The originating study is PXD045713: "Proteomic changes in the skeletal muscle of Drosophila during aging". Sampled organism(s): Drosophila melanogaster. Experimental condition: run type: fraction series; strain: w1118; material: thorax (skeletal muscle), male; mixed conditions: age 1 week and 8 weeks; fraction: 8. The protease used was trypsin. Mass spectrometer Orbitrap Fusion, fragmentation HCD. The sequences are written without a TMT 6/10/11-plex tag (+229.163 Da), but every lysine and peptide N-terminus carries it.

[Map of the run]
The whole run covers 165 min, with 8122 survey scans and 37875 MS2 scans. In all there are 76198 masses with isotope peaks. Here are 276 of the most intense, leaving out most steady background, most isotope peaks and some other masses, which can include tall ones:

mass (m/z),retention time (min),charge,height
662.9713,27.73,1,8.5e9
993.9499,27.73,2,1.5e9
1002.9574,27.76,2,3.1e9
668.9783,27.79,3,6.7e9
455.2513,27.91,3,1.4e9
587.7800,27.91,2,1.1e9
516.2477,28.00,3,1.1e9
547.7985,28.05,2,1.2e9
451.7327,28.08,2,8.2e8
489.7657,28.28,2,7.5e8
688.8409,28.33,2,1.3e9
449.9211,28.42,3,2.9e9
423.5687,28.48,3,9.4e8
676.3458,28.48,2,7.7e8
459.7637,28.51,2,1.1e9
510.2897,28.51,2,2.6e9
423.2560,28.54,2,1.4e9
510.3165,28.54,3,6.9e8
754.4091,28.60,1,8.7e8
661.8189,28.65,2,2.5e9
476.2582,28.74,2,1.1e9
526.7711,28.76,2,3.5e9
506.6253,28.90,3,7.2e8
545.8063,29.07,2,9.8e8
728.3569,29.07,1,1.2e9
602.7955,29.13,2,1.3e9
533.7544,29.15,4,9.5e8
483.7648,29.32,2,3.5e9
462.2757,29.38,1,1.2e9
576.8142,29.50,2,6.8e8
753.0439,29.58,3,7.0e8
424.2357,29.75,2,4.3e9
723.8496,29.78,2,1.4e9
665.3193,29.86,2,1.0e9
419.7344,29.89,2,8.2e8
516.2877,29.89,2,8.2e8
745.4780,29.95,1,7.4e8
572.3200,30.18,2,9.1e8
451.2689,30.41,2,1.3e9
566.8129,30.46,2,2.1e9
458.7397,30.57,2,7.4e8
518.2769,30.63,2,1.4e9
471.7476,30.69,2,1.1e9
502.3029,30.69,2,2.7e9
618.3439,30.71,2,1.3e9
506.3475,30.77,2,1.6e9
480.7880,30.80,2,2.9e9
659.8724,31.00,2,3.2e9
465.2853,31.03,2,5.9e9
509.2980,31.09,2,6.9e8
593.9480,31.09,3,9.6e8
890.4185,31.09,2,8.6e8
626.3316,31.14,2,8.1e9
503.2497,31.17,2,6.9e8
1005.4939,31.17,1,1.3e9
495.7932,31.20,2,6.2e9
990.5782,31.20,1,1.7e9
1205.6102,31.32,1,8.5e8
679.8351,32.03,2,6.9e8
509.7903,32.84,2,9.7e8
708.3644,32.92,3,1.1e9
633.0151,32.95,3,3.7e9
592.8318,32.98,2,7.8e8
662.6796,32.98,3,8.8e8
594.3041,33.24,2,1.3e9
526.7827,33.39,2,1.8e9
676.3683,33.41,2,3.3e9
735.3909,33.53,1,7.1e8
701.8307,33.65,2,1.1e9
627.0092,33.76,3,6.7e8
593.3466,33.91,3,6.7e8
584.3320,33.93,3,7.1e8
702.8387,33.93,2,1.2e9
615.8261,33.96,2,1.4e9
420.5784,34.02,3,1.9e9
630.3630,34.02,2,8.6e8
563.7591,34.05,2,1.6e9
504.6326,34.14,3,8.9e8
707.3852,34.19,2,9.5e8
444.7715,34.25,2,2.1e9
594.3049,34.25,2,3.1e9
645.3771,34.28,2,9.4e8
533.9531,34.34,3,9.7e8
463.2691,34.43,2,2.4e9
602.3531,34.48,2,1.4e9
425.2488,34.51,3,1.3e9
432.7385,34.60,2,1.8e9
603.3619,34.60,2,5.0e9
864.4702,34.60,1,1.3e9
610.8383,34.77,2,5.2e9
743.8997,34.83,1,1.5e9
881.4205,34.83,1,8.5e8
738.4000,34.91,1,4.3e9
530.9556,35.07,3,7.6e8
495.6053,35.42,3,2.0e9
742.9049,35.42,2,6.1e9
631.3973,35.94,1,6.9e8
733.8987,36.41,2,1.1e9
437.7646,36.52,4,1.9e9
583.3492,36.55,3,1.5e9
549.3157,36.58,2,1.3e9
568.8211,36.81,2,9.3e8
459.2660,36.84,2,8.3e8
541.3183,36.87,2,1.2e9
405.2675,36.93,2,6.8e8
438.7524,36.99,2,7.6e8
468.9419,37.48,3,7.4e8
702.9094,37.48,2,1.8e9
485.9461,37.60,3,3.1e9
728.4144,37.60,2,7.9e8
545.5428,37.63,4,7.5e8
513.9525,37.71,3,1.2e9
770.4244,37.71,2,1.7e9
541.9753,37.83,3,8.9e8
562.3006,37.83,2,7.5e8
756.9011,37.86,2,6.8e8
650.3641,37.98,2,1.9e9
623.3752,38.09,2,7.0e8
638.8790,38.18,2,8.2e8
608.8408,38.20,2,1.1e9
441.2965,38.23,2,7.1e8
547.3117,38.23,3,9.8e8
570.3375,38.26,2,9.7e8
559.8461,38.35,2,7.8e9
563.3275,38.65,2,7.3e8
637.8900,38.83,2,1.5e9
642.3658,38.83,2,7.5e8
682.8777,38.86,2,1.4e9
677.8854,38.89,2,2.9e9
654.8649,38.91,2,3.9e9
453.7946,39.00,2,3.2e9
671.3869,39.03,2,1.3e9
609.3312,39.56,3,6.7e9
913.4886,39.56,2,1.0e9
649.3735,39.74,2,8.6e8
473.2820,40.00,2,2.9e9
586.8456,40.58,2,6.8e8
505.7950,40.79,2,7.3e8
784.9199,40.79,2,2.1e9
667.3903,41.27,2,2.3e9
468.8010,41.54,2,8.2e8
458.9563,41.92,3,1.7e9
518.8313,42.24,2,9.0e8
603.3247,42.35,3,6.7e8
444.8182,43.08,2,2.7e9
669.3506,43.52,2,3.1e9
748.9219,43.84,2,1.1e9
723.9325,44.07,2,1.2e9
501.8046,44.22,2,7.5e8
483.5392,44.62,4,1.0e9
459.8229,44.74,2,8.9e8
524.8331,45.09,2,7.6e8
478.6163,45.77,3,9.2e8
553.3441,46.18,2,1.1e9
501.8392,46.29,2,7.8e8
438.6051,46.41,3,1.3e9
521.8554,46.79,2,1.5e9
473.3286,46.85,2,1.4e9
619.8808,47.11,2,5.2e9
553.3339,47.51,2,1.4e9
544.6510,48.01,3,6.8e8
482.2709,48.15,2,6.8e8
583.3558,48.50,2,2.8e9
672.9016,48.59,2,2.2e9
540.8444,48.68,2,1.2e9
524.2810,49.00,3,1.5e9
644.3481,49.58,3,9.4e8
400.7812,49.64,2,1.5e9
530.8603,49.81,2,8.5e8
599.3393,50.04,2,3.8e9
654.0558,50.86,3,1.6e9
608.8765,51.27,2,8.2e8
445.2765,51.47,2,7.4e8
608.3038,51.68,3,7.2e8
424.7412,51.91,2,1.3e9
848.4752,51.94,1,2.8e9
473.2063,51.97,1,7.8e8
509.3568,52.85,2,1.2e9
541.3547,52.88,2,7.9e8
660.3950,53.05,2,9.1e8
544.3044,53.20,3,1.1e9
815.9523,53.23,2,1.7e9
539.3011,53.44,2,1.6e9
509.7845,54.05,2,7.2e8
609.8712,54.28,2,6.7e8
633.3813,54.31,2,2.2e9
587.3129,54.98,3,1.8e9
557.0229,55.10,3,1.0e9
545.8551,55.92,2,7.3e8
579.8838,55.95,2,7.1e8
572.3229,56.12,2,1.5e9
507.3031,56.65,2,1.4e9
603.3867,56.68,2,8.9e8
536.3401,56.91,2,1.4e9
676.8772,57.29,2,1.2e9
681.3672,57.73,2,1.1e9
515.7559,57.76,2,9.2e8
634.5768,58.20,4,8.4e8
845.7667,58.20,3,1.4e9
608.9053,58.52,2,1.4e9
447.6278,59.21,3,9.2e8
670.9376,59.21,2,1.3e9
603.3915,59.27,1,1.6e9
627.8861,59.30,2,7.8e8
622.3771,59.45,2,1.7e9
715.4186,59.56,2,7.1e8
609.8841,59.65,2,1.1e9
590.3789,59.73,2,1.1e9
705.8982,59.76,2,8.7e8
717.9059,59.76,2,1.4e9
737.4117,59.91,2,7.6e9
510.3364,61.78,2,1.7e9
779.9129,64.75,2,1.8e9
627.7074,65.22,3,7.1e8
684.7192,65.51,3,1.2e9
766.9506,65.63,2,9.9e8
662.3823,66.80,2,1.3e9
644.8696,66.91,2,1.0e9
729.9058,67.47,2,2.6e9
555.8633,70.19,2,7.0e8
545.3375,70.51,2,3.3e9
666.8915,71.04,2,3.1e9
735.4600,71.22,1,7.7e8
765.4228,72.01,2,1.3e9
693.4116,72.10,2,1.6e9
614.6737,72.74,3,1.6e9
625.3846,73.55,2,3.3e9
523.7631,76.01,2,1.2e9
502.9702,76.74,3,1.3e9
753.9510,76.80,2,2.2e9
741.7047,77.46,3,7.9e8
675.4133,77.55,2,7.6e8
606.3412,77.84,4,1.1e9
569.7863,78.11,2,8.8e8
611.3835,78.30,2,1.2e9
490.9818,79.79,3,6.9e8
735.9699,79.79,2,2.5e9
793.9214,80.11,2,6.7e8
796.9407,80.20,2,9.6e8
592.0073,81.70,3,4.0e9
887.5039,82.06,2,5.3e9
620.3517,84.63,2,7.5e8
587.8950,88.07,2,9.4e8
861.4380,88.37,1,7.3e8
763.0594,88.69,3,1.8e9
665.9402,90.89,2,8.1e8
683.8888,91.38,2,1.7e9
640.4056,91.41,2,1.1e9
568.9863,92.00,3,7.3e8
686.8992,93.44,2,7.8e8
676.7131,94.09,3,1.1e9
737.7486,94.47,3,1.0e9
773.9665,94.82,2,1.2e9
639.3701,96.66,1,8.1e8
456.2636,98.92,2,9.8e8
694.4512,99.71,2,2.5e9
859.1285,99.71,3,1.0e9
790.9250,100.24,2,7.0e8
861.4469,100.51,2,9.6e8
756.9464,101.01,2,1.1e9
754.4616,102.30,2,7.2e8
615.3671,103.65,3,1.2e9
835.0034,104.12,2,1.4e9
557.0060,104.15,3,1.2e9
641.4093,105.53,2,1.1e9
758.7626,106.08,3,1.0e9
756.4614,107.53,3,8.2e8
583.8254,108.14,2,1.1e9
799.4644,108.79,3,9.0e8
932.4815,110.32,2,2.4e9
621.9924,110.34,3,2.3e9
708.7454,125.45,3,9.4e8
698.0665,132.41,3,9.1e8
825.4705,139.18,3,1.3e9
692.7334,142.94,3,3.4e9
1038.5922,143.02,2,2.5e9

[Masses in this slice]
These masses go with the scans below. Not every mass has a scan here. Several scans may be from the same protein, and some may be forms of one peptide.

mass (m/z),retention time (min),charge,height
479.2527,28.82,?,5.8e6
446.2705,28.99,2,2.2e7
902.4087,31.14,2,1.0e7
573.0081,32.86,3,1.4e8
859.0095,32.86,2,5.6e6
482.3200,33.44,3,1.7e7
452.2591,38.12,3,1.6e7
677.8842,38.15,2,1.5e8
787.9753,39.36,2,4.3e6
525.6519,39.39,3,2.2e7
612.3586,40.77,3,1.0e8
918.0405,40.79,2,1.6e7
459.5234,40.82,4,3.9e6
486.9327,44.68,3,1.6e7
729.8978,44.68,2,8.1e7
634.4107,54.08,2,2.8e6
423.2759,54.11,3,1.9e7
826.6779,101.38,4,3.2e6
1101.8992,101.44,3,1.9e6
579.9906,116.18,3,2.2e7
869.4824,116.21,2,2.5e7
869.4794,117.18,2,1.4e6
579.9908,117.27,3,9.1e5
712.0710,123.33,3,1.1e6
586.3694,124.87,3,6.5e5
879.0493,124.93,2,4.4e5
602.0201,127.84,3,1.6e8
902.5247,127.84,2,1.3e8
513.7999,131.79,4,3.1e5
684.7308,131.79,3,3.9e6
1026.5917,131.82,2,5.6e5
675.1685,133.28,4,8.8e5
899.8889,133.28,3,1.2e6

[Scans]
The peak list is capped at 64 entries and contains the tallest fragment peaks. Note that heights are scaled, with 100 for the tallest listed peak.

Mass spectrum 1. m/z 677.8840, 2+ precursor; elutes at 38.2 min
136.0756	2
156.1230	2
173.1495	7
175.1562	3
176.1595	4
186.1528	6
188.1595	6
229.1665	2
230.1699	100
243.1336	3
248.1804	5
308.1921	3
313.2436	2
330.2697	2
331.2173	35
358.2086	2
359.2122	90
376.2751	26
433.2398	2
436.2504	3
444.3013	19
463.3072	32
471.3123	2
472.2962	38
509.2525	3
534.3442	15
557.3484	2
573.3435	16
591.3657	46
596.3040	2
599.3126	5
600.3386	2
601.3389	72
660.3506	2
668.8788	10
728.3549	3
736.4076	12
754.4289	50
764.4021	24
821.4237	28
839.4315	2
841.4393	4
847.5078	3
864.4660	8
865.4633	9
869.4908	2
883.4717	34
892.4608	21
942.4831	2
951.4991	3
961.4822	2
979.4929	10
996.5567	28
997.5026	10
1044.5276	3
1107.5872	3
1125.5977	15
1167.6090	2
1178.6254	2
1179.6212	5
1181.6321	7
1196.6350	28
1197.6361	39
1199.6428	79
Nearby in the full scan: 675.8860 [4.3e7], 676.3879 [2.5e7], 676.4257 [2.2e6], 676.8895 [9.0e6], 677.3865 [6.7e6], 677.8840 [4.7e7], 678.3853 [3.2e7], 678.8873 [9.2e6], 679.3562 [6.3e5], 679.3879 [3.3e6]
Identified fragments: Imm-Y 136.0756 | intact tag 230.1699 | internal IE 243.1336 | a1 331.2173 | b1 359.2122 | y1 376.2751 | a2 444.3013 | y2 463.3072 | b2 472.2962 | y3 534.3442 | a3 573.3435 | y4 591.3657 | b3 601.3389 | p-H2O^2 668.8788 | a4 736.4076 | y5 754.4289 | b4 764.4021 | b5 821.4237 | a6 864.4660 | y6-H2O 865.4633 | y6 883.4717 | b6 892.4608 | a7 951.4991 | b7-H2O 961.4822 | b7 979.4929 | y7 996.5567
Shortlist:
- EIEYGASK (prob. 0.99)

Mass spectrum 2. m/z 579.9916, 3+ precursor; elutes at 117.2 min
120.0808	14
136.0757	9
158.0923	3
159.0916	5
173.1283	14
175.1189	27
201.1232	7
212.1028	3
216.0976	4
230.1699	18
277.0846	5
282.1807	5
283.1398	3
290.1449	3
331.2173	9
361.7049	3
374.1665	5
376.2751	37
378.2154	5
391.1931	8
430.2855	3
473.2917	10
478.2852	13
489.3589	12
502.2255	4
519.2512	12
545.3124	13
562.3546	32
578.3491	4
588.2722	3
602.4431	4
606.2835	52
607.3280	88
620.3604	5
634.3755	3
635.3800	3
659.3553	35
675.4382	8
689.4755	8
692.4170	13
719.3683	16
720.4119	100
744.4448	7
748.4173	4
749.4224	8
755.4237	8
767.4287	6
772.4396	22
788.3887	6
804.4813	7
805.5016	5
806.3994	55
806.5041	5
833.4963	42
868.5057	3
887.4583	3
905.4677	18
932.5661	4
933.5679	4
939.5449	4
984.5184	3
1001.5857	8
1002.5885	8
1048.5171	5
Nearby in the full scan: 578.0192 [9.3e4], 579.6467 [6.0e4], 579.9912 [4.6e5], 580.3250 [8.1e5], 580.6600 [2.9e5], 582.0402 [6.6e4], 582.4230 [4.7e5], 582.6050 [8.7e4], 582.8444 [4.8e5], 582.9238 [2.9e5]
Identified fragments: Imm-F 120.0808 | y1-NH3 158.0923 | internal SL-CO 173.1283 | y1 175.1189 | internal SL 201.1232 | internal SQ 216.0976 | intact tag 230.1699 | y2 290.1449 | b1 331.2173 | y3-NH3 374.1665 | y3 391.1931 | b2 478.2852 | y4-NH3 502.2255 | y4 519.2512 | y5-H2O 588.2722 | y5 606.2835 | b3 607.3280 | a4 692.4170 | y6 719.3683 | b4 720.4119 | y7-H2O 788.3887 | a5 805.5016 | y7 806.3994 | b5 833.4963 | y8-H2O 887.4583 | y8 905.4677 | b6 932.5661 | b6 isotope 933.5679 | b7-H2O 1001.5857 | b7-H2O isotope 1002.5885
Shortlist:
- TFELLVSLSQTDR (prob. 0.99)

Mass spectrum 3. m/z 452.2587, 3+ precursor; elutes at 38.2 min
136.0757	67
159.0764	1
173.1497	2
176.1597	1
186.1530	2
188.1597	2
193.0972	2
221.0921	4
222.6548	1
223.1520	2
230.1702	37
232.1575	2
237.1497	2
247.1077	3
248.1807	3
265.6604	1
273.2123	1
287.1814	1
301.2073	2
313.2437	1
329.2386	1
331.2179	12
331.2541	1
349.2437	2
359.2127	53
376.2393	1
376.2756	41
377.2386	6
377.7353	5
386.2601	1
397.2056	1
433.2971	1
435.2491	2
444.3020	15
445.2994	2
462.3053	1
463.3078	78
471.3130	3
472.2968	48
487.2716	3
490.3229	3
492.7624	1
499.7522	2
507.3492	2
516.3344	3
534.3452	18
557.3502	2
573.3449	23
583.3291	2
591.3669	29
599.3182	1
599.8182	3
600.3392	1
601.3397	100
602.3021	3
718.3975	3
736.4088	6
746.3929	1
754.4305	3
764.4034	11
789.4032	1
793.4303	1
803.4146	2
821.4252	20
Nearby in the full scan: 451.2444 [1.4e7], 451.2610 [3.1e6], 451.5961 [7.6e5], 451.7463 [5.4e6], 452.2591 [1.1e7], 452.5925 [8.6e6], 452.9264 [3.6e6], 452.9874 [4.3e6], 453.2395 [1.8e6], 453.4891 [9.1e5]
Same neutral mass as scan 1, in a different charge state and at about the same time. The peaks in common include scan 1's b3, b4, b5, y1, y2, y3, y4 and y5.
Identified fragments: Imm-Y 136.0757 | internal AS 159.0764 | internal YG-CO 193.0972 | internal YG 221.0921 | y2-H2O^2 223.1520 | intact tag 230.1702 | y2^2 232.1575 | y4-H2O^2 287.1814 | a1 331.2179 | b1 359.2127 | y1 376.2756 | a2 444.3020 | y2-H2O 445.2994 | y2 463.3078 | b2 472.2968 | y3-H2O 516.3344 | y3 534.3452 | a3 573.3449 | b3-H2O 583.3291 | y4 591.3669 | b3 601.3397 | a4 736.4088 | b4-H2O 746.3929 | y5 754.4305 | b4 764.4034 | a5 793.4303 | b5-H2O 803.4146 | b5 821.4252
Shortlist:
- EIEYGASK (prob. 0.99)

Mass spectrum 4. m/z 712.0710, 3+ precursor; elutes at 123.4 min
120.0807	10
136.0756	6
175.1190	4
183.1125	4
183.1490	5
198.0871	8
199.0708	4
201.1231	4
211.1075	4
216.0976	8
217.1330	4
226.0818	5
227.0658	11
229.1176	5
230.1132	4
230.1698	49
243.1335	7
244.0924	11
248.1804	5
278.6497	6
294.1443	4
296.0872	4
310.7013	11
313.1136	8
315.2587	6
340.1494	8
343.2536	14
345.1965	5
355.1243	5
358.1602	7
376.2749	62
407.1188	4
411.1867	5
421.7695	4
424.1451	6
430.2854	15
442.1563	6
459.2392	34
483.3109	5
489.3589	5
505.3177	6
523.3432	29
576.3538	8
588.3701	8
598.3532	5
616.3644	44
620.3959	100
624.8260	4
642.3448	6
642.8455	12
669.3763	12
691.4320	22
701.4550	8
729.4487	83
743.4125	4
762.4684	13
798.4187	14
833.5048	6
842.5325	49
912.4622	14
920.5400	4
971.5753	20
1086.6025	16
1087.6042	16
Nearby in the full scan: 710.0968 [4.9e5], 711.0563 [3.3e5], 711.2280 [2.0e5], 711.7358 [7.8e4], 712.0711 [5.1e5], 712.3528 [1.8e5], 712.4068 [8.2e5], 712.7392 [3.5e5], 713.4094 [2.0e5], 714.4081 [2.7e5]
Identified fragments: Imm-F 120.0807 | internal QS-H2O 198.0871 | internal QS 216.0976 | internal SAA 230.1132 | intact tag 230.1698 | internal IE 243.1335 | internal DQ 244.0924 | y3^2 310.7013 | a1 315.2587 | internal IED-H2O 340.1494 | b1 343.2536 | internal IED 358.1602 | y1 376.2749 | b2 430.2854 | y2 523.3432 | a3 588.3701 | b3-H2O 598.3532 | b3 616.3644 | y3 620.3959 | y4 691.4320 | a4 701.4550 | b4 729.4487 | y5 762.4684 | y6 833.5048 | b5 842.5325 | y7 920.5400 | b6 971.5753 | b7 1086.6025 | b7 isotope 1087.6042
Shortlist:
- LSWIIEDQSAAAPFK (prob. 0.99)

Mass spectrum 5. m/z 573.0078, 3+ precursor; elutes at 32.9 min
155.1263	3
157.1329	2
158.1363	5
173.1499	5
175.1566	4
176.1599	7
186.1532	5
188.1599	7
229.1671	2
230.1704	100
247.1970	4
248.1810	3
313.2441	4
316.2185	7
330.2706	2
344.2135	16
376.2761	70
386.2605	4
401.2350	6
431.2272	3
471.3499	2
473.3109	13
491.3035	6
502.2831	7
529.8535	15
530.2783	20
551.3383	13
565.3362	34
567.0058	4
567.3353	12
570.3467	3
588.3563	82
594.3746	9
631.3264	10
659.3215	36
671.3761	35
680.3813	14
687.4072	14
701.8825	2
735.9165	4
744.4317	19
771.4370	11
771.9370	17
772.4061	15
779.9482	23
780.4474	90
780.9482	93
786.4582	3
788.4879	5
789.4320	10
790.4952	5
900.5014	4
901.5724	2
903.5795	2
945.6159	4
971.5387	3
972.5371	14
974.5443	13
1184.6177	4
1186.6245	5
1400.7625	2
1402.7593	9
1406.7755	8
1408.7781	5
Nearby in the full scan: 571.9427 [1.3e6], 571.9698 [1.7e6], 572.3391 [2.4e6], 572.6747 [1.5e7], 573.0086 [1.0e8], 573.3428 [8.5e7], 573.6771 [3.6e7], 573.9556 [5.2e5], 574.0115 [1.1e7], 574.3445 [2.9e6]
Identified fragments: intact tag 230.1704 | a1 316.2185 | b1 344.2135 | y1 376.2761 | b2 401.2350 | internal IK 471.3499 | y4^2 473.3109 | y2 491.3035 | a3 502.2831 | y5^2 529.8535 | b3 530.2783 | b6^2 565.3362 | p-H2O^3 567.0058 | p-NH3^3 567.3353 | y3-H2O 570.3467 | y3 588.3563 | y6^2 594.3746 | a4 631.3264 | b4 659.3215 | b8^2 671.3761 | y8^2 687.4072 | b5 772.4061 | y4 945.6159
Shortlist:
- NGEEIKPDK (prob. 0.99)

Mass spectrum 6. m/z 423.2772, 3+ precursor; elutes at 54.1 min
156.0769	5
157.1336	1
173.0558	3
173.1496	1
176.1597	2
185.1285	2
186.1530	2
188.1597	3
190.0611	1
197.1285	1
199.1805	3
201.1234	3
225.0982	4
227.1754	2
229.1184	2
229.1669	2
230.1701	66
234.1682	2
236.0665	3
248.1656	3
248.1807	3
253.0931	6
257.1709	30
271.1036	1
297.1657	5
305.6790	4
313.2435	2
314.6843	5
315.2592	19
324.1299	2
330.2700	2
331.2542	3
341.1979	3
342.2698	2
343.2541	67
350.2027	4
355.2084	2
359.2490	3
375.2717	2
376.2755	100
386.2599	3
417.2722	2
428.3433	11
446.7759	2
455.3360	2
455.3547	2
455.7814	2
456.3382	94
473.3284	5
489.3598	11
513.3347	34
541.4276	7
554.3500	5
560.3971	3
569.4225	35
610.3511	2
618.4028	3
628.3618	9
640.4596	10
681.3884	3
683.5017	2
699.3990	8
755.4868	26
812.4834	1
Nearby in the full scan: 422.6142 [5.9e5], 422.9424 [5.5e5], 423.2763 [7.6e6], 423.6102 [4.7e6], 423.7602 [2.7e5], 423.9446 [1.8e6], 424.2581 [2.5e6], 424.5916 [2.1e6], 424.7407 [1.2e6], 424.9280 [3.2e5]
Identified fragments: internal IA-CO 157.1336 | internal IA 185.1285 | internal LI-CO 199.1805 | internal DH-CO 225.0982 | internal LI 227.1754 | intact tag 230.1701 | internal DH 253.0931 | y2^2 257.1709 | y3-H2O^2 305.6790 | y3^2 314.6843 | a1 315.2592 | internal ADH 324.1299 | y4-H2O^2 341.1979 | b1 343.2541 | y4^2 350.2027 | y1-NH3 359.2490 | y1 376.2755 | p-H2O^3 417.2722 | a2 428.3433 | b6^2 446.7759 | b2 456.3382 | y2 513.3347 | a3 541.4276 | b3 569.4225 | y3-H2O 610.3511 | y3 628.3618 | b4 640.4596 | y4-H2O 681.3884 | y4 699.3990 | b5 755.4868 | y5 812.4834
Shortlist:
- LLIADHK (prob. 0.99)

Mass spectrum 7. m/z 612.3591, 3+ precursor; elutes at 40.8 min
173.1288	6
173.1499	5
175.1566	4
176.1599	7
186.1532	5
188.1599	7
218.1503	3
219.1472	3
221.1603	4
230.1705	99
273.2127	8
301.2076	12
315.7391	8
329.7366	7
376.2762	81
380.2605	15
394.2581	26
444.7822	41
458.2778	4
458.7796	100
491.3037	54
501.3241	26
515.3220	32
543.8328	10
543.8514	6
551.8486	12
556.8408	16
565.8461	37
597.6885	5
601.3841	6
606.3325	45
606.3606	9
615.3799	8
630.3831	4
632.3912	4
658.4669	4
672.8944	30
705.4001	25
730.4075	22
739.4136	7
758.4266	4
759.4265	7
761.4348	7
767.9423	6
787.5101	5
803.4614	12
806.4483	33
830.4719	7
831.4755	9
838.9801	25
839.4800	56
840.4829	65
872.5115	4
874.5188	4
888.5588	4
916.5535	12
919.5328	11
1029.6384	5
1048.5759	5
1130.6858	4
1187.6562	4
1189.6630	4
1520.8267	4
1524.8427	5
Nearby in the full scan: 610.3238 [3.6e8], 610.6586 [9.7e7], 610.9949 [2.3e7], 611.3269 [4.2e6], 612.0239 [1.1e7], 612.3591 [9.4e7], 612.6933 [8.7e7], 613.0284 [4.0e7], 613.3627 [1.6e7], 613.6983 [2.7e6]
Identified fragments: intact tag 230.1705 | a1 273.2127 | b1 301.2076 | b2^2 329.7366 | y1 376.2762 | b3^2 394.2581 | b4^2 458.7796 | y2 491.3037 | b5^2 515.3220 | b6-H2O^2 556.8408 | b6^2 565.8461 | y3 606.3325 | p-H2O^3 606.3606 | b7^2 615.3799 | b2 658.4669 | b8^2 672.8944 | y4 705.4001 | b9^2 730.4075 | y9-NH3^2 759.4265 | y9^2 767.9423 | b3 787.5101 | y5 806.4483 | a4 888.5588 | b4 916.5535 | y6 919.5328 | b5 1029.6384 | y7 1048.5759 | b6 1130.6858
Shortlist:
- AKEEITVDDK (prob. 0.90)

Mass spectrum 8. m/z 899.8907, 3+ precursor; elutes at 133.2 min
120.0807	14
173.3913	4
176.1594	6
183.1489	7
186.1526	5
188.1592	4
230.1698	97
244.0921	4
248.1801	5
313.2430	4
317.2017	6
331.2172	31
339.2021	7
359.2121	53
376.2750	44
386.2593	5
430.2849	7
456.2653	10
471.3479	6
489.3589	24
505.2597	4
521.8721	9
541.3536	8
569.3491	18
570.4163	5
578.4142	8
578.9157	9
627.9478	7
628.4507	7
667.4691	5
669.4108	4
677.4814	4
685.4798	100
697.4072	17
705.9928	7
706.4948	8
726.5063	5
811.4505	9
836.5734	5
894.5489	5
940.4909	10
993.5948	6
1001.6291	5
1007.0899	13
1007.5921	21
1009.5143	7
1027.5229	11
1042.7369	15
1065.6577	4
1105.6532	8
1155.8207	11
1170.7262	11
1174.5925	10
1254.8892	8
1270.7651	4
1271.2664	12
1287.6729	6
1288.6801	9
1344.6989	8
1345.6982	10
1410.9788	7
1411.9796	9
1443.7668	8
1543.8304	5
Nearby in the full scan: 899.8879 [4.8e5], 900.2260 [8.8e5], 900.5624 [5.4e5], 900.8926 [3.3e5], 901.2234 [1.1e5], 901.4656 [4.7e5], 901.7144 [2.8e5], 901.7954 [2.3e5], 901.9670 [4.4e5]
Identified fragments: Imm-F 120.0807 | intact tag 230.1698 | internal NE 244.0921 | a1 331.2172 | internal PIQ 339.2021 | b1 359.2121 | y1 376.2750 | b2 456.2653 | y2-H2O 471.3479 | y2 489.3589 | y5^2 521.8721 | a3 541.3536 | b3 569.3491 | y3-H2O 570.4163 | y6^2 578.4142 | y6^2 isotope 578.9157 | y7^2 627.9478 | y7^2 isotope 628.4507 | y4-H2O 667.4691 | a4 669.4108 | y8^2 677.4814 | y4 685.4798 | b4 697.4072 | y9^2 705.9928 | y9^2 isotope 706.4948 | b5 811.4505 | b6 940.4909 | b14^2 1007.0899 | b14^2 isotope 1007.5921 | b7-H2O 1009.5143 | b7 1027.5229 | y5 1042.7369 | y6 1155.8207 | b8 1174.5925 | y7 1254.8892 | b9 1287.6729 | b9 isotope 1288.6801 | b10 1344.6989 | b10 isotope 1345.6982 | y9 1410.9788 | y9 isotope 1411.9796 | b11 1443.7668
Shortlist:
- EPIQNESFLGVVLKPVIK (prob. 0.99)

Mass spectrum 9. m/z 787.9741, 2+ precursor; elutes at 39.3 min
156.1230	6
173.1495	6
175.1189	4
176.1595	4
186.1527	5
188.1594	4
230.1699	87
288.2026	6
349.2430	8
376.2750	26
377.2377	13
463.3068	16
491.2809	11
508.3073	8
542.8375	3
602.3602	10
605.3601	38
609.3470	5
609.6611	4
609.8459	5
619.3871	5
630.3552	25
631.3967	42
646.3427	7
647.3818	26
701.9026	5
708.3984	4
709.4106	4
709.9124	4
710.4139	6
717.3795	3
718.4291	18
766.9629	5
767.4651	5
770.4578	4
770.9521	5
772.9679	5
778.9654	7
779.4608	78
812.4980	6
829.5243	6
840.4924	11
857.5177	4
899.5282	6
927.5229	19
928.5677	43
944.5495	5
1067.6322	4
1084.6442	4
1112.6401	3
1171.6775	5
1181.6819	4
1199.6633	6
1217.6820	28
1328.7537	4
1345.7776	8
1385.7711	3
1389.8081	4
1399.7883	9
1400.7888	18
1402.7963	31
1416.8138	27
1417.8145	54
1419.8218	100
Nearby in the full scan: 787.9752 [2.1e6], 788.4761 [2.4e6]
Identified fragments: intact tag 230.1699 | a1 349.2430 | y1 376.2750 | b1 377.2377 | y2 463.3068 | b2 491.2809 | y8^2 542.8375 | a3 619.3871 | b3-NH3 630.3552 | y4 631.3967 | b3 647.3818 | y5 718.4291 | p-H2O^2 778.9654 | p-NH3^2 779.4608 | a5 829.5243 | b5-NH3 840.4924 | b5 857.5177 | b6-NH3 927.5229 | y7 928.5677 | b6 944.5495 | y8-NH3 1067.6322 | a8 1084.6442 | b8 1112.6401 | a9 1171.6775 | b9 1199.6633
Shortlist:
- FNRPLSPASK (prob. 0.99)

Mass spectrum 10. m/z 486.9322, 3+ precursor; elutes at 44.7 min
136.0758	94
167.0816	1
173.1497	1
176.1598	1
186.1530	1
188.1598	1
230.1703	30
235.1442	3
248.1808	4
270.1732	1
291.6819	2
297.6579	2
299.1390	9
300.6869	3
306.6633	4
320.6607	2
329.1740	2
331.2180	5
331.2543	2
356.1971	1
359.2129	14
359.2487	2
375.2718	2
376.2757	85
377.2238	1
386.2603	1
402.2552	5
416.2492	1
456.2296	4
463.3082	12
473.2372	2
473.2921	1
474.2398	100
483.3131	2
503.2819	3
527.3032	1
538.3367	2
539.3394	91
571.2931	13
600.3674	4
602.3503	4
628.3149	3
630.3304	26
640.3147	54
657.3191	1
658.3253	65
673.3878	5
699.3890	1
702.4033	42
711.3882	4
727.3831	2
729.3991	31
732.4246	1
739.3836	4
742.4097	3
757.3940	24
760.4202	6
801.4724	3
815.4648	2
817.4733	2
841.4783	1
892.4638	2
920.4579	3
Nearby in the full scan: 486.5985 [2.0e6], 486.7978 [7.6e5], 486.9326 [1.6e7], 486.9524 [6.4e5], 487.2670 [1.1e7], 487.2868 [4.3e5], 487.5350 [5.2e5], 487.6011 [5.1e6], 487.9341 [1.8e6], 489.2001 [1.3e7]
Identified fragments: Imm-Y 136.0758 | intact tag 230.1703 | y2^2 270.1732 | a1 331.2180 | b1 359.2129 | y1-NH3 359.2487 | y1 376.2757 | b2-H2O 456.2296 | b2 474.2398 | y2 539.3394 | b3 571.2931 | a4 630.3304 | b4-H2O 640.3147 | b4 658.3253 | y3 702.4033 | a5 729.3991 | b5-H2O 739.3836 | b5 757.3940 | y4 801.4724 | a6 892.4638 | b6 920.4579
Shortlist:
- EDPSVYYK (prob. 0.99)

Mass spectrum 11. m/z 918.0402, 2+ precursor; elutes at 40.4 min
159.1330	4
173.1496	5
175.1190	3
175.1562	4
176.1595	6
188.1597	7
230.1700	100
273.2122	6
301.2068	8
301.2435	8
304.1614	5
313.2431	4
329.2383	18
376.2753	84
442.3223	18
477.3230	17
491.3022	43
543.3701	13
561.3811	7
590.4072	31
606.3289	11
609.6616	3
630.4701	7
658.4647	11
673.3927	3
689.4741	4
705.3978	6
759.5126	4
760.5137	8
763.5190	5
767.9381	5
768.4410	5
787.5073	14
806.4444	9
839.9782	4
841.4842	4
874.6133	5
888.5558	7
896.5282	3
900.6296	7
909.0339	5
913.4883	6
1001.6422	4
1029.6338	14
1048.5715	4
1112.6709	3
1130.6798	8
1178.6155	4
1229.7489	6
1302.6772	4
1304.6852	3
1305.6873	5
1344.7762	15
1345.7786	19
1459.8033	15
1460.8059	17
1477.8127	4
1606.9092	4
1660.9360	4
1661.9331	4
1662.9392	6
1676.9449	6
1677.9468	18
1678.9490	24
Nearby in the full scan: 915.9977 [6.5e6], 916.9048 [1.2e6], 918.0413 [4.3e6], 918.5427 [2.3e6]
Same neutral mass as scan 7, in a different charge state and at about the same time. Shared peaks include scan 7's b6, y1, y2, y3, y4, y5, y7 and y9^2.
Identified fragments: intact tag 230.1700 | a1 273.2122 | b1 301.2068 | y1 376.2753 | y2 491.3022 | y3 606.3289 | a2 630.4701 | b2 658.4647 | y4 705.3978 | a3 759.5126 | y9^2 767.9381 | y9^2 isotope 768.4410 | b3 787.5073 | y5 806.4444 | p-H2O^2 909.0339 | a5 1001.6422 | b5 1029.6338 | y7 1048.5715 | b6-H2O 1112.6709 | b6 1130.6798 | b7 1229.7489 | b8 1344.7762 | b8 isotope 1345.7786 | b9 1459.8033 | b9 isotope 1460.8059
Shortlist:
- AKEEITVDDK (prob. 0.99)

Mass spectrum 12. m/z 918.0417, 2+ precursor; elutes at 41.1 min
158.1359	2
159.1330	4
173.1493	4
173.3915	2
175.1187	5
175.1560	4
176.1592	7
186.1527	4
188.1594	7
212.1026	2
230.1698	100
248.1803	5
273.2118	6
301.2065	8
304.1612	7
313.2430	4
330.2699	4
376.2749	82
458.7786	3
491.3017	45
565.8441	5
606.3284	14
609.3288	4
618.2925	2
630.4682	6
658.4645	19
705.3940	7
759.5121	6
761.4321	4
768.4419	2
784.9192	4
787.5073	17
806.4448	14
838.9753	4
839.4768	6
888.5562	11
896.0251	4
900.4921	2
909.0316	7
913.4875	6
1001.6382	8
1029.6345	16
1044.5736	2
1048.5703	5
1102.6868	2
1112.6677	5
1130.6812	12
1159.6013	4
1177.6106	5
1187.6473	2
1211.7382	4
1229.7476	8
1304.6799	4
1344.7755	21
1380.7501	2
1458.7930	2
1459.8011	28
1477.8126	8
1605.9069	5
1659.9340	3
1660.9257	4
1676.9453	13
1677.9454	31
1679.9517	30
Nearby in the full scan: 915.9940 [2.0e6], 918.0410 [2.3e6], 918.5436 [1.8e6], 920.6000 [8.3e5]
Same precursor as scan 11. The peaks in common include that scan's b8, b9, y1, y2, y3, y4, y5 and y7.
Identified fragments: intact tag 230.1698 | a1 273.2118 | b1 301.2065 | y1 376.2749 | y2 491.3017 | b6^2 565.8441 | y3 606.3284 | a2 630.4682 | b2 658.4645 | y4 705.3940 | a3 759.5121 | b3 787.5073 | y5 806.4448 | p-H2O^2 909.0316 | a5 1001.6382 | b5 1029.6345 | y7 1048.5703 | a6 1102.6868 | b6-H2O 1112.6677 | b6 1130.6812 | y8-H2O 1159.6013 | y8 1177.6106 | b7-H2O 1211.7382 | b7 1229.7476 | b8 1344.7755 | b9 1459.8011
Shortlist:
- AKEEITVDDK (prob. 0.99)

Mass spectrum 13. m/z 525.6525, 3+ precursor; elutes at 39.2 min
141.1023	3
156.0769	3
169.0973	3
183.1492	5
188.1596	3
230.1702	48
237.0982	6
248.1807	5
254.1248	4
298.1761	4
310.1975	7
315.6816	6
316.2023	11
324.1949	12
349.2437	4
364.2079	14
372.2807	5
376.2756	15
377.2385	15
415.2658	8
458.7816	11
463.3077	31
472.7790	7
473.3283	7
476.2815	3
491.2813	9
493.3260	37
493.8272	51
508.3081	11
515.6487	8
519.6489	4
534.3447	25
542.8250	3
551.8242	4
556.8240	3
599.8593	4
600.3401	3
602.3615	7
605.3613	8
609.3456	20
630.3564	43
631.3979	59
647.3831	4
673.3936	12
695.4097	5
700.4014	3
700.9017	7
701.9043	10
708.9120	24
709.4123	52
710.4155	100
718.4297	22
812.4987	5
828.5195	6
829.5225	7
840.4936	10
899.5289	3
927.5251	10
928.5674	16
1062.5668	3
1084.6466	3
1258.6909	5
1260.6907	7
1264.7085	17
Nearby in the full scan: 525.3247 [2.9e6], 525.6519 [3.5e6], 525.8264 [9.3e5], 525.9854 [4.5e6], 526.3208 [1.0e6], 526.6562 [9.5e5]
Same neutral mass as scan 9, in a different charge state and at about the same time. The peaks in common include scan 9's b1, b2, b3, y1, y2, y4, y5 and y7.
Identified fragments: intact tag 230.1702 | internal PLS 298.1761 | b3-NH3^2 315.6816 | y4^2 316.2023 | b3^2 324.1949 | a1 349.2437 | b4-NH3^2 364.2079 | y1 376.2756 | b1 377.2385 | y2 463.3077 | b6^2 472.7790 | b2 491.2813 | p-H2O^3 519.6489 | y3 534.3447 | b8^2 556.8240 | y9^2 599.8593 | b9^2 600.3401 | b3-NH3 630.3564 | y4 631.3979 | b3 647.3831 | y5 718.4297 | b5-NH3 840.4936 | b6-NH3 927.5251 | y7 928.5674
Shortlist:
- FNRPLSPASK (prob. 0.99)

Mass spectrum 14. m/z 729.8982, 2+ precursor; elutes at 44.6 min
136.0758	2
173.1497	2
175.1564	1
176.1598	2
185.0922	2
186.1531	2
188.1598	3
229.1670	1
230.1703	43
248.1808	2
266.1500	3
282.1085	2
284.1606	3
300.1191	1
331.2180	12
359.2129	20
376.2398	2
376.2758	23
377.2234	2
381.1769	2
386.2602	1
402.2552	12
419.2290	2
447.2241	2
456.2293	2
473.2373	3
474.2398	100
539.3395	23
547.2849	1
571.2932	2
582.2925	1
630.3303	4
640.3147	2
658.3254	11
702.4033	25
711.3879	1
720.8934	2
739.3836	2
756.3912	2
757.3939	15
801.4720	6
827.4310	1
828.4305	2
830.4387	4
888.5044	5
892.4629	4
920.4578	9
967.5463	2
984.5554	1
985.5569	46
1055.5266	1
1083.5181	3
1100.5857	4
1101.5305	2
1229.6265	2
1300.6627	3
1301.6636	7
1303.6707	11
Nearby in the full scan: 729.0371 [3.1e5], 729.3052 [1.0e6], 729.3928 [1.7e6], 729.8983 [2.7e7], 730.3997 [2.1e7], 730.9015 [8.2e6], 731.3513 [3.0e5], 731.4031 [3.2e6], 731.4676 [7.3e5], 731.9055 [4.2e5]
The same neutral mass as scan 10, in a different charge state and at about the same time. Recurring here: that scan's b3, b4, b5, b6, y1, y2, y3 and y4.
Identified fragments: Imm-Y 136.0758 | internal PS 185.0922 | intact tag 230.1703 | internal PSV-H2O 266.1500 | internal DPS-H2O 282.1085 | internal PSV 284.1606 | internal DPS 300.1191 | a1 331.2180 | b1 359.2129 | y1 376.2758 | internal PSVY 447.2241 | b2-H2O 456.2293 | b2 474.2398 | y2 539.3395 | b3 571.2932 | a4 630.3303 | b4-H2O 640.3147 | b4 658.3254 | y3 702.4033 | p-H2O^2 720.8934 | b5-H2O 739.3836 | b5 757.3939 | y4 801.4720 | y5 888.5044 | a6 892.4629 | b6 920.4578 | y6-H2O 967.5463 | y6 985.5569 | a7 1055.5266 | b7 1083.5181 | y7 1100.5857
Shortlist:
- EDPSVYYK (prob. 0.99)

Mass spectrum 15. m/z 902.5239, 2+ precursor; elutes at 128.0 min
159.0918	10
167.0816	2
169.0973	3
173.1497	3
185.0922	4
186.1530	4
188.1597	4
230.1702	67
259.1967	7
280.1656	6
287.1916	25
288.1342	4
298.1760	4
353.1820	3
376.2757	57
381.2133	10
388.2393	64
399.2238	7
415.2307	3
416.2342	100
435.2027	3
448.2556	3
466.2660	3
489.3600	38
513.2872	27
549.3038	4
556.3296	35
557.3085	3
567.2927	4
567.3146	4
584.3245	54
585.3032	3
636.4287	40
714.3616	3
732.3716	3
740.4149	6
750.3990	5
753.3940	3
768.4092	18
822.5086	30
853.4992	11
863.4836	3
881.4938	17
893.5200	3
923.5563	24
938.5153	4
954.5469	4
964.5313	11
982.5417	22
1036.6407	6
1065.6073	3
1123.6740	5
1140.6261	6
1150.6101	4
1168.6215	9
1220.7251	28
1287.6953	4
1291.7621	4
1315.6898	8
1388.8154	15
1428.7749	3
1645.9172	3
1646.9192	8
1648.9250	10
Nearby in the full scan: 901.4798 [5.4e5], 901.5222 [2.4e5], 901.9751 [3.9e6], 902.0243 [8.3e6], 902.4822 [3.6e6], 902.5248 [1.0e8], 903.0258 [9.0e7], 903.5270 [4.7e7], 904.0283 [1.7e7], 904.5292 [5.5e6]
Identified fragments: Imm-W 159.0918 | internal PS-H2O 167.0816 | internal PA 169.0973 | internal PS 185.0922 | intact tag 230.1702 | a1 259.1967 | internal PSL-H2O 280.1656 | b1 287.1916 | internal TW 288.1342 | internal PSL 298.1760 | internal PAPS 353.1820 | y1 376.2757 | a2 388.2393 | internal PSLT 399.2238 | b2 416.2342 | internal TWF 435.2027 | internal PAPSL 466.2660 | y2 489.3600 | b3 513.2872 | a4 556.3296 | internal PAPSLT 567.3146 | b4 584.3245 | internal PSLTW 585.3032 | y3 636.4287 | internal PSLTWF 732.3716 | a6 740.4149 | b6-H2O 750.3990 | b6 768.4092 | y4 822.5086 | a7 853.4992 | b7-H2O 863.4836 | b7 881.4938 | p-H2O^2 893.5200 | y5 923.5563 | a8 954.5469 | b8-H2O 964.5313 | b8 982.5417 | y6 1036.6407 | y7 1123.6740 | a9 1140.6261 | b9-H2O 1150.6101 | b9 1168.6215 | y8 1220.7251 | a10 1287.6953 | y9 1291.7621 | b10 1315.6898 | y10 1388.8154 | b11 1428.7749
Shortlist:
- GEPAPSLTWFLK (prob. 0.99)

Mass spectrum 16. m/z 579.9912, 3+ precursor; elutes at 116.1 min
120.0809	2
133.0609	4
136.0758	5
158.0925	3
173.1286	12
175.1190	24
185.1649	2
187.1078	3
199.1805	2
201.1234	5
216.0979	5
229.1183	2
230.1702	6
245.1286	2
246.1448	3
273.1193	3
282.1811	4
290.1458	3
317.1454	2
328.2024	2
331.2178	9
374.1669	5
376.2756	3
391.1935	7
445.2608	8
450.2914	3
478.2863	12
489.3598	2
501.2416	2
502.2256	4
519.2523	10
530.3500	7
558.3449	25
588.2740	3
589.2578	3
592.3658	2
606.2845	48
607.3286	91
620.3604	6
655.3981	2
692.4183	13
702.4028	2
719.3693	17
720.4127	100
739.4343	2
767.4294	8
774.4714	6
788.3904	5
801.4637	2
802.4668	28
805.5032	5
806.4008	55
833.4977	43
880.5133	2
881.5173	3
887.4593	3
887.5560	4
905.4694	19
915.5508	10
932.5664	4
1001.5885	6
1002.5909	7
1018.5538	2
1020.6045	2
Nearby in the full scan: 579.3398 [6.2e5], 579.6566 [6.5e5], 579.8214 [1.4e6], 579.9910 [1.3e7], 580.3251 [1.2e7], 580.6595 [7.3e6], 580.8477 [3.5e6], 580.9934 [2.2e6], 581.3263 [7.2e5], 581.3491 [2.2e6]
Same precursor as scan 2. Recurring here: that scan's y1, y2, y3, y4, y5, y6, y7 and y8.
Identified fragments: Imm-F 120.0809 | y1-NH3 158.0925 | internal SL-CO 173.1286 | y1 175.1190 | internal VS 187.1078 | internal SL 201.1234 | internal SQ 216.0979 | intact tag 230.1702 | y2-NH3 273.1193 | y2 290.1458 | internal SQT 317.1454 | b1 331.2178 | y3-NH3 374.1669 | y3 391.1935 | a2 450.2914 | b2 478.2863 | y4-H2O 501.2416 | y4-NH3 502.2256 | y4 519.2523 | y5-H2O 588.2740 | y5-NH3 589.2578 | y5 606.2845 | b3 607.3286 | a4 692.4183 | b4-H2O 702.4028 | y6 719.3693 | b4 720.4127 | y7-H2O 788.3904 | a5 805.5032 | y7 806.4008 | b5 833.4977 | y8-H2O 887.4593 | y8 905.4694 | b6 932.5664 | b7-H2O 1001.5885 | b7-H2O isotope 1002.5909 | y9 1018.5538
Shortlist:
- TFELLVSLSQTDR (prob. 0.99)

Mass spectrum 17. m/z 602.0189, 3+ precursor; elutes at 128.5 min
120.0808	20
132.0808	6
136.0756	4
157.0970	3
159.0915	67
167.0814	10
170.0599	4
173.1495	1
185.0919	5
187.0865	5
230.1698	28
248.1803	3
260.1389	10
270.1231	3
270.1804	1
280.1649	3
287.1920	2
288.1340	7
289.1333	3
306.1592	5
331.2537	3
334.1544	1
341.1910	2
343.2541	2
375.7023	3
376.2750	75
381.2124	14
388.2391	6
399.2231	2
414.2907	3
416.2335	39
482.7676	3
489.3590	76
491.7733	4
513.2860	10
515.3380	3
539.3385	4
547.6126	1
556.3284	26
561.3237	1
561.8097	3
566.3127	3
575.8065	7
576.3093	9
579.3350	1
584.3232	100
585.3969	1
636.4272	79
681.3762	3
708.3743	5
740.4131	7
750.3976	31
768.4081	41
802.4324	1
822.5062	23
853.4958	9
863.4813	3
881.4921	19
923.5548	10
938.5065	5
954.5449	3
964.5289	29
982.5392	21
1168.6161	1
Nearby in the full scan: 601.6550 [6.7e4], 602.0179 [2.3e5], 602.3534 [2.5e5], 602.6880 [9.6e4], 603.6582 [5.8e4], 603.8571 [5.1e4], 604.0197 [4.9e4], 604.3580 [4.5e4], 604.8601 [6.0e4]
Same neutral mass as scan 15, at another charge. The peaks in common include that scan's b7, b8, b9, y1, y2, y3, y4 and y5.
Identified fragments: Imm-F 120.0808 | internal PS-CO 157.0970 | Imm-W 159.0915 | internal PS-H2O 167.0814 | internal PS 185.0919 | intact tag 230.1698 | internal TW-CO 260.1389 | internal TW-H2O 270.1231 | b1 287.1920 | internal TW 288.1340 | internal WF-CO 306.1592 | internal WF 334.1544 | y1 376.2750 | a2 388.2391 | internal PSLT 399.2231 | b2 416.2335 | y2 489.3590 | b3 513.2860 | a4 556.3284 | b4-H2O 566.3127 | b4 584.3232 | y3 636.4272 | b5 681.3762 | a6 740.4131 | b6-H2O 750.3976 | b6 768.4081 | y4 822.5062 | a7 853.4958 | b7-H2O 863.4813 | b7 881.4921 | y5 923.5548 | a8 954.5449 | b8-H2O 964.5289 | b8 982.5392 | b9 1168.6161
Shortlist:
- GEPAPSLTWFLK (prob. 0.99)

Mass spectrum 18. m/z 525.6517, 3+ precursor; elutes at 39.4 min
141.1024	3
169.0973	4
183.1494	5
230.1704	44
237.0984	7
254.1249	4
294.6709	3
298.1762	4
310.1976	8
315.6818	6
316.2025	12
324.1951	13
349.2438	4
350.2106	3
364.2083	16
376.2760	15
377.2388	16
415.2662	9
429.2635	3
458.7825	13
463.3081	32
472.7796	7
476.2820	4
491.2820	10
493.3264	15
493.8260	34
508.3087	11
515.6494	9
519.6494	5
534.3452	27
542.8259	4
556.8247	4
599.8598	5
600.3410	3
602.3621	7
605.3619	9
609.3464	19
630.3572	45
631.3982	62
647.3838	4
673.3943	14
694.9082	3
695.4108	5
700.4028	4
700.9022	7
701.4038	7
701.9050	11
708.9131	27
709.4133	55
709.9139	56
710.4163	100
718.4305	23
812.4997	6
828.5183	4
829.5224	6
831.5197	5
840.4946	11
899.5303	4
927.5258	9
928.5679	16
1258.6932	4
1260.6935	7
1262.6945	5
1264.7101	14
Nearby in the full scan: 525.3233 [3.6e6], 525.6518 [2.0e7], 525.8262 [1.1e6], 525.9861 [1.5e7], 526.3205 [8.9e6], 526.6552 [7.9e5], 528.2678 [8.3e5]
Same neutral mass as scan 9, in a different charge state and at about the same time. Recurring here: that scan's b1, b2, b3, y1, y2, y4, y5 and y7.
Identified fragments: intact tag 230.1704 | internal PLS 298.1762 | b3-NH3^2 315.6818 | y4^2 316.2025 | b3^2 324.1951 | a1 349.2438 | b4-NH3^2 364.2083 | y1 376.2760 | b1 377.2388 | b5^2 429.2635 | y2 463.3081 | b6^2 472.7796 | b2 491.2820 | p-H2O^3 519.6494 | y3 534.3452 | b8^2 556.8247 | y9^2 599.8598 | b9^2 600.3410 | b3-NH3 630.3572 | y4 631.3982 | b3 647.3838 | y5-NH3 701.4038 | y5 718.4305 | y6 831.5197 | b5-NH3 840.4946 | b6-NH3 927.5258 | y7 928.5679
Shortlist:
- FNRPLSPASK (prob. 0.99)

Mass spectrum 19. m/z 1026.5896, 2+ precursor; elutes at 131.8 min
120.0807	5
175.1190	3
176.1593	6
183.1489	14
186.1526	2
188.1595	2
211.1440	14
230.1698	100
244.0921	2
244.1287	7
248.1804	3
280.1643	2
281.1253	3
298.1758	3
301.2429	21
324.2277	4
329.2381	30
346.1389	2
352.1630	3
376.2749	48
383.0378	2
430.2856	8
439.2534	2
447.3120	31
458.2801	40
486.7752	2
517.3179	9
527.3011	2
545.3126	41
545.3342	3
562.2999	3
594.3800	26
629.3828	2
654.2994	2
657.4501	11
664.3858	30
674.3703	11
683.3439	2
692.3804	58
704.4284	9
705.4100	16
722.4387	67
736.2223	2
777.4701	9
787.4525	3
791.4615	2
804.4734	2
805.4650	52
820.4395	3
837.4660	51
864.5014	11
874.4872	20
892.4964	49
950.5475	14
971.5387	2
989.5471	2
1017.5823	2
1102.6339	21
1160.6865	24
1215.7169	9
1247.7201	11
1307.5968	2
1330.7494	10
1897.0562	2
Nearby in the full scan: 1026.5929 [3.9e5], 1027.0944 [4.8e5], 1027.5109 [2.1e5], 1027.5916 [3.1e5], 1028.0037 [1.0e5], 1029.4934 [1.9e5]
Identified fragments: Imm-F 120.0807 | internal PL-CO 183.1489 | internal PL 211.1440 | intact tag 230.1698 | internal DQ 244.0921 | internal LSP-H2O 280.1643 | internal LSP 298.1758 | a1 301.2429 | internal PLI 324.2277 | b1 329.2381 | y1 376.2749 | a2 430.2856 | internal PLID 439.2534 | y2 447.3120 | b2 458.2801 | a3 517.3179 | b3-H2O 527.3011 | b3 545.3126 | y3 594.3800 | a4 664.3858 | b4-H2O 674.3703 | b4 692.3804 | y4-H2O 704.4284 | y4-NH3 705.4100 | y4 722.4387 | a5 777.4701 | b5-H2O 787.4525 | b5 805.4650 | y5-NH3 820.4395 | y5 837.4660 | a6 864.5014 | b6-H2O 874.4872 | b6 892.4964 | y6 950.5475 | b7-H2O 971.5387 | b7 989.5471 | p-H2O^2 1017.5823 | b8 1102.6339 | y8 1160.6865 | b9 1215.7169 | y9 1247.7201 | b10 1330.7494
Shortlist:
- VESFLSPLIDQFAK (prob. 0.99)

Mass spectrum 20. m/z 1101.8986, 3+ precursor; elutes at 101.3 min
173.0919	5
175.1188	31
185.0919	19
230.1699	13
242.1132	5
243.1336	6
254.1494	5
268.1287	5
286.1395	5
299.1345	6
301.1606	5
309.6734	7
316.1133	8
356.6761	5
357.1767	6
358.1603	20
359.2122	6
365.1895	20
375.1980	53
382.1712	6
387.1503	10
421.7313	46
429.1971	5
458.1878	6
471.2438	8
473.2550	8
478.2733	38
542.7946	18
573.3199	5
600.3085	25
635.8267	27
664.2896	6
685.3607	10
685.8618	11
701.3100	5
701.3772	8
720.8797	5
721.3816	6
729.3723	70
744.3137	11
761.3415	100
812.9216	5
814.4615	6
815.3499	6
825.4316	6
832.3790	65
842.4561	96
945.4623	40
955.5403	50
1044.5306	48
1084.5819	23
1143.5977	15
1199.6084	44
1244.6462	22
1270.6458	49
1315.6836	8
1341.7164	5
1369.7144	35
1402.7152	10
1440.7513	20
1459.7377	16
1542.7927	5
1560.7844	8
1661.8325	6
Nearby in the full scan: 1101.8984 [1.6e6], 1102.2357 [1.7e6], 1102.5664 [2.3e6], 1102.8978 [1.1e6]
Identified fragments: internal AT 173.0919 | y1 175.1188 | internal PS 185.0919 | intact tag 230.1699 | internal LE 243.1336 | internal DAV 286.1395 | internal EDA 316.1133 | internal DAVA 357.1767 | internal LED 358.1603 | b1 359.2122 | y3 375.1980 | internal PSSD 387.1503 | internal LEDA 429.1971 | internal PSSDA 458.1878 | internal LLED 471.2438 | b2 473.2550 | a3 573.3199 | y6 664.2896 | a4 701.3772 | b4 729.3723 | y7-NH3 744.3137 | y7 761.3415 | a5 814.4615 | y8-NH3 815.3499 | b5-NH3 825.4316 | y8 832.3790 | b5 842.4561 | y9 945.4623 | b6 955.5403 | y10 1044.5306 | b7 1084.5819 | y11 1143.5977 | b8 1199.6084 | y12 1244.6462 | b9 1270.6458 | y13 1315.6836 | a10 1341.7164 | b10 1369.7144 | y14 1402.7152 | b11 1440.7513 | y15 1459.7377 | y16 1560.7844 | y17 1661.8325
Shortlist:
- ENQQLLEDAVATTTTGSATVVLAPSSDAER (prob. 0.99)

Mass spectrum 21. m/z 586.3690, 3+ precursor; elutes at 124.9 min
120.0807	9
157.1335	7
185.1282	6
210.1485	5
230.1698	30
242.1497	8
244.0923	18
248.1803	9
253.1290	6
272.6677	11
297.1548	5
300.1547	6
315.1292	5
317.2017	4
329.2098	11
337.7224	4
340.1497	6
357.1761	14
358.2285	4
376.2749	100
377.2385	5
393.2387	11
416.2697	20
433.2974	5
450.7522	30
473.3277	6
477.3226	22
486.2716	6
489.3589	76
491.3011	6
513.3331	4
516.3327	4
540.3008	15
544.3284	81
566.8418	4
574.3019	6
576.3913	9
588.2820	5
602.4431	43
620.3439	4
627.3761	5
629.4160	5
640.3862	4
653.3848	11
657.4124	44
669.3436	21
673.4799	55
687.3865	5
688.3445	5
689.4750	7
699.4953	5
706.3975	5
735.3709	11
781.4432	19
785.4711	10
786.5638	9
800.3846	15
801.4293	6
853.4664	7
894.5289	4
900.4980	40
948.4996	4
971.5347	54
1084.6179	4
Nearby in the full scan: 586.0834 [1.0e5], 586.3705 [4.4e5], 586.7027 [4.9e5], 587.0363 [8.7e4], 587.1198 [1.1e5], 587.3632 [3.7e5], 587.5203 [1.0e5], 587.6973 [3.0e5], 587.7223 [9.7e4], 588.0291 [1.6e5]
Identified fragments: internal AI-CO 157.1335 | internal AI 185.1282 | intact tag 230.1698 | internal QL 242.1497 | internal QD 244.0923 | internal DAI 300.1547 | internal QDA 315.1292 | b1 317.2017 | internal LQD 357.1761 | y1 376.2749 | b2 416.2697 | y2 489.3589 | a3 516.3327 | b3 544.3284 | y3 602.4431 | a4 629.4160 | b4-NH3 640.3862 | b4 657.4124 | y4 673.4799 | b5 785.4711 | y5 786.5638 | b6 900.4980 | b7 971.5347 | b8 1084.6179
Shortlist:
- SVQLQDAIALLK (prob. 0.99)

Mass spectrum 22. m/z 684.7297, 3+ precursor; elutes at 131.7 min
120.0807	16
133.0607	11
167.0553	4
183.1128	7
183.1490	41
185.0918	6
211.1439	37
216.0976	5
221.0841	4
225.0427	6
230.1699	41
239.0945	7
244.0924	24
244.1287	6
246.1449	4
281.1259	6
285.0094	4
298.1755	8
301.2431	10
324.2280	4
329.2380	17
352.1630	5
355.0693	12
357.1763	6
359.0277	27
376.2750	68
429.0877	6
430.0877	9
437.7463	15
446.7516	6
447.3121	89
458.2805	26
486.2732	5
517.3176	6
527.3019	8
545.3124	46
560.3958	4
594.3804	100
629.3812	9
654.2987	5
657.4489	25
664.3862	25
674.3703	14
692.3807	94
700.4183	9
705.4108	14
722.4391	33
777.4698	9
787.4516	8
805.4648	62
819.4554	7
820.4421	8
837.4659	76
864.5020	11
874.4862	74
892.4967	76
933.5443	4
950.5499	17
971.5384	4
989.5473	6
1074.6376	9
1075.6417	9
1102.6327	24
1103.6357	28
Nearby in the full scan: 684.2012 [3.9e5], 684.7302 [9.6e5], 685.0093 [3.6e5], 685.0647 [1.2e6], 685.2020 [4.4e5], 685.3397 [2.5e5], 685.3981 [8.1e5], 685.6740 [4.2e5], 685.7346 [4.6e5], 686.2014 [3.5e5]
Same neutral mass as scan 19, at another charge and at about the same time. Shared peaks include scan 19's b7, b8, y1, y2, y3, y4, y5 and y6.
Identified fragments: Imm-F 120.0807 | internal PL-CO 183.1490 | internal SP 185.0918 | internal PL 211.1439 | internal DQ-CO 216.0976 | intact tag 230.1699 | internal DQ 244.0924 | internal LSP 298.1755 | a1 301.2431 | internal PLI 324.2280 | b1 329.2380 | internal IDQ 357.1763 | y1 376.2750 | y2 447.3121 | b2 458.2805 | a3 517.3176 | b3-H2O 527.3019 | b3 545.3124 | y3 594.3804 | a4 664.3862 | b4-H2O 674.3703 | b4 692.3807 | y4-NH3 705.4108 | y4 722.4391 | a5 777.4698 | b5-H2O 787.4516 | b5 805.4648 | y5-H2O 819.4554 | y5-NH3 820.4421 | y5 837.4659 | a6 864.5020 | b6-H2O 874.4862 | b6 892.4967 | y6 950.5499 | b7-H2O 971.5384 | b7 989.5473 | a8 1074.6376 | a8 isotope 1075.6417 | b8 1102.6327 | b8 isotope 1103.6357
Shortlist:
- VESFLSPLIDQFAK (prob. 0.99)

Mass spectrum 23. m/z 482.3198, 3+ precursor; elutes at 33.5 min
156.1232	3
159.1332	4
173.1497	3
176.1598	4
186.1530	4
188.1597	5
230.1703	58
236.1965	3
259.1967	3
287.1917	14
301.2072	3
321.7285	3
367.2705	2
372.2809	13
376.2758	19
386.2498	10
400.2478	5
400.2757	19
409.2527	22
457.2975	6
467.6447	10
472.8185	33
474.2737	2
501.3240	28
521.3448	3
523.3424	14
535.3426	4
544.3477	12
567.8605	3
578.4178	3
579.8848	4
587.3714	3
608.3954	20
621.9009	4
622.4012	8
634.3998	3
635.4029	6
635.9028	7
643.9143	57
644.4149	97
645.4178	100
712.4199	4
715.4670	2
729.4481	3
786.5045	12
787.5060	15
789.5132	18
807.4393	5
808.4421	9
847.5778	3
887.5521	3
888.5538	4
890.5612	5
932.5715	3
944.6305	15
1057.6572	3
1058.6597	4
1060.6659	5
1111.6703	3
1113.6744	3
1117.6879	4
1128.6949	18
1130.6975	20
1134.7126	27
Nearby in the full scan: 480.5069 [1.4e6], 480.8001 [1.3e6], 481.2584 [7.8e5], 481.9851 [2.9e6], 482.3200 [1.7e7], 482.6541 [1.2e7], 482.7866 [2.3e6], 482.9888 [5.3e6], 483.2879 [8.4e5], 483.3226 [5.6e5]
Identified fragments: intact tag 230.1703 | a1 259.1967 | b1 287.1917 | y2^2 367.2705 | a2 372.2809 | y1 376.2758 | b2 400.2757 | y4^2 472.8185 | b3 501.3240 | y5^2 523.3424 | b6^2 535.3426 | y6^2 579.8848 | b5 712.4199 | y3 847.5778 | y4 944.6305
Shortlist:
- GLTPNKK (prob. 0.99)

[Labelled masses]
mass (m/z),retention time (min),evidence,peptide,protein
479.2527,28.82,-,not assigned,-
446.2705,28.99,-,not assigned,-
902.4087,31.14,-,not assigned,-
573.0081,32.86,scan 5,NGEEIKPDK,"Bent, isoform F (D1YSG0)"
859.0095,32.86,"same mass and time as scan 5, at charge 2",NGEEIKPDK,"Bent, isoform F (D1YSG0)"
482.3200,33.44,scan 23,GLTPNKK,"Bent, isoform F (D1YSG0)"
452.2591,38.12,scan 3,EIEYGASK,Cpr97Eb
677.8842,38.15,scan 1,EIEYGASK,Cpr97Eb
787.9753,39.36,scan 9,FNRPLSPASK,Cpr97Eb
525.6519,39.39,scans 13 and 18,FNRPLSPASK,Cpr97Eb
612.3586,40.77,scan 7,AKEEITVDDK,"Bent, isoform F (D1YSG0)"
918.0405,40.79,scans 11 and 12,AKEEITVDDK,"Bent, isoform F (D1YSG0)"
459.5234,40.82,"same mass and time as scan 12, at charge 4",AKEEITVDDK,"Bent, isoform F (D1YSG0)"
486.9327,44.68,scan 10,EDPSVYYK,Cpr97Eb
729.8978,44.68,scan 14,EDPSVYYK,Cpr97Eb
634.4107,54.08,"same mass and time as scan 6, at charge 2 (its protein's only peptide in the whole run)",LLIADHK,Ufl1 (rests on one peptide)
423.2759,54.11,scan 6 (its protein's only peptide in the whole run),LLIADHK,Ufl1 (rests on one peptide)
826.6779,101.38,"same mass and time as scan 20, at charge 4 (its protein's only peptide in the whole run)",ENQQLLEDAVATTTTGSATVVLAPSSDAER,Gycbeta100B (rests on one peptide)
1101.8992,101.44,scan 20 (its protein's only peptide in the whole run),ENQQLLEDAVATTTTGSATVVLAPSSDAER,Gycbeta100B (rests on one peptide)
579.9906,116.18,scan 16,TFELLVSLSQTDR,"Bent, isoform F (D1YSG0)"
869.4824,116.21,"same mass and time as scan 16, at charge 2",TFELLVSLSQTDR,"Bent, isoform F (D1YSG0)"
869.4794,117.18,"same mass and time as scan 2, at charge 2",TFELLVSLSQTDR,"Bent, isoform F (D1YSG0)"
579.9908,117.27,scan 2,TFELLVSLSQTDR,"Bent, isoform F (D1YSG0)"
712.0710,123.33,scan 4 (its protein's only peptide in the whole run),LSWIIEDQSAAAPFK,lbk (rests on one peptide)
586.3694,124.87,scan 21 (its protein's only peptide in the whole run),SVQLQDAIALLK,LD25466p (Q9VK63) (rests on one peptide)
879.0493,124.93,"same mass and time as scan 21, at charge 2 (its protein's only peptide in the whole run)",SVQLQDAIALLK,LD25466p (Q9VK63) (rests on one peptide)
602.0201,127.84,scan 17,GEPAPSLTWFLK,"Bent, isoform F (D1YSG0)"
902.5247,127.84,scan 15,GEPAPSLTWFLK,"Bent, isoform F (D1YSG0)"
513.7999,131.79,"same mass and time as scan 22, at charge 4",VESFLSPLIDQFAK,"Bent, isoform F (D1YSG0)"
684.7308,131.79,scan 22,VESFLSPLIDQFAK,"Bent, isoform F (D1YSG0)"
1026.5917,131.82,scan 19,VESFLSPLIDQFAK,"Bent, isoform F (D1YSG0)"
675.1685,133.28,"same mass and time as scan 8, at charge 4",EPIQNESFLGVVLKPVIK,"Bent, isoform F (D1YSG0)"
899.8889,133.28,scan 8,EPIQNESFLGVVLKPVIK,"Bent, isoform F (D1YSG0)"

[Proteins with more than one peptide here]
- Scans 1, 3, 9, 10, 13, 14 and 18: 3 peptides of Cuticular protein 97Eb (Cpr97Eb, Q9VB81). These scans cover residues 81-88, 125-132 and 136-145 of its 235 residues.
- Scans 2, 5, 7, 8, 11, 12, 15, 16, 17, 19, 22 and 23: 7 peptides of Bent, isoform F (bt, D1YSG0). These scans cover residues 762-774, 1015-1024, 1271-1288, 1637-1650, 1860-1868, 2463-2469 and 3228-3239 of its 8933 residues.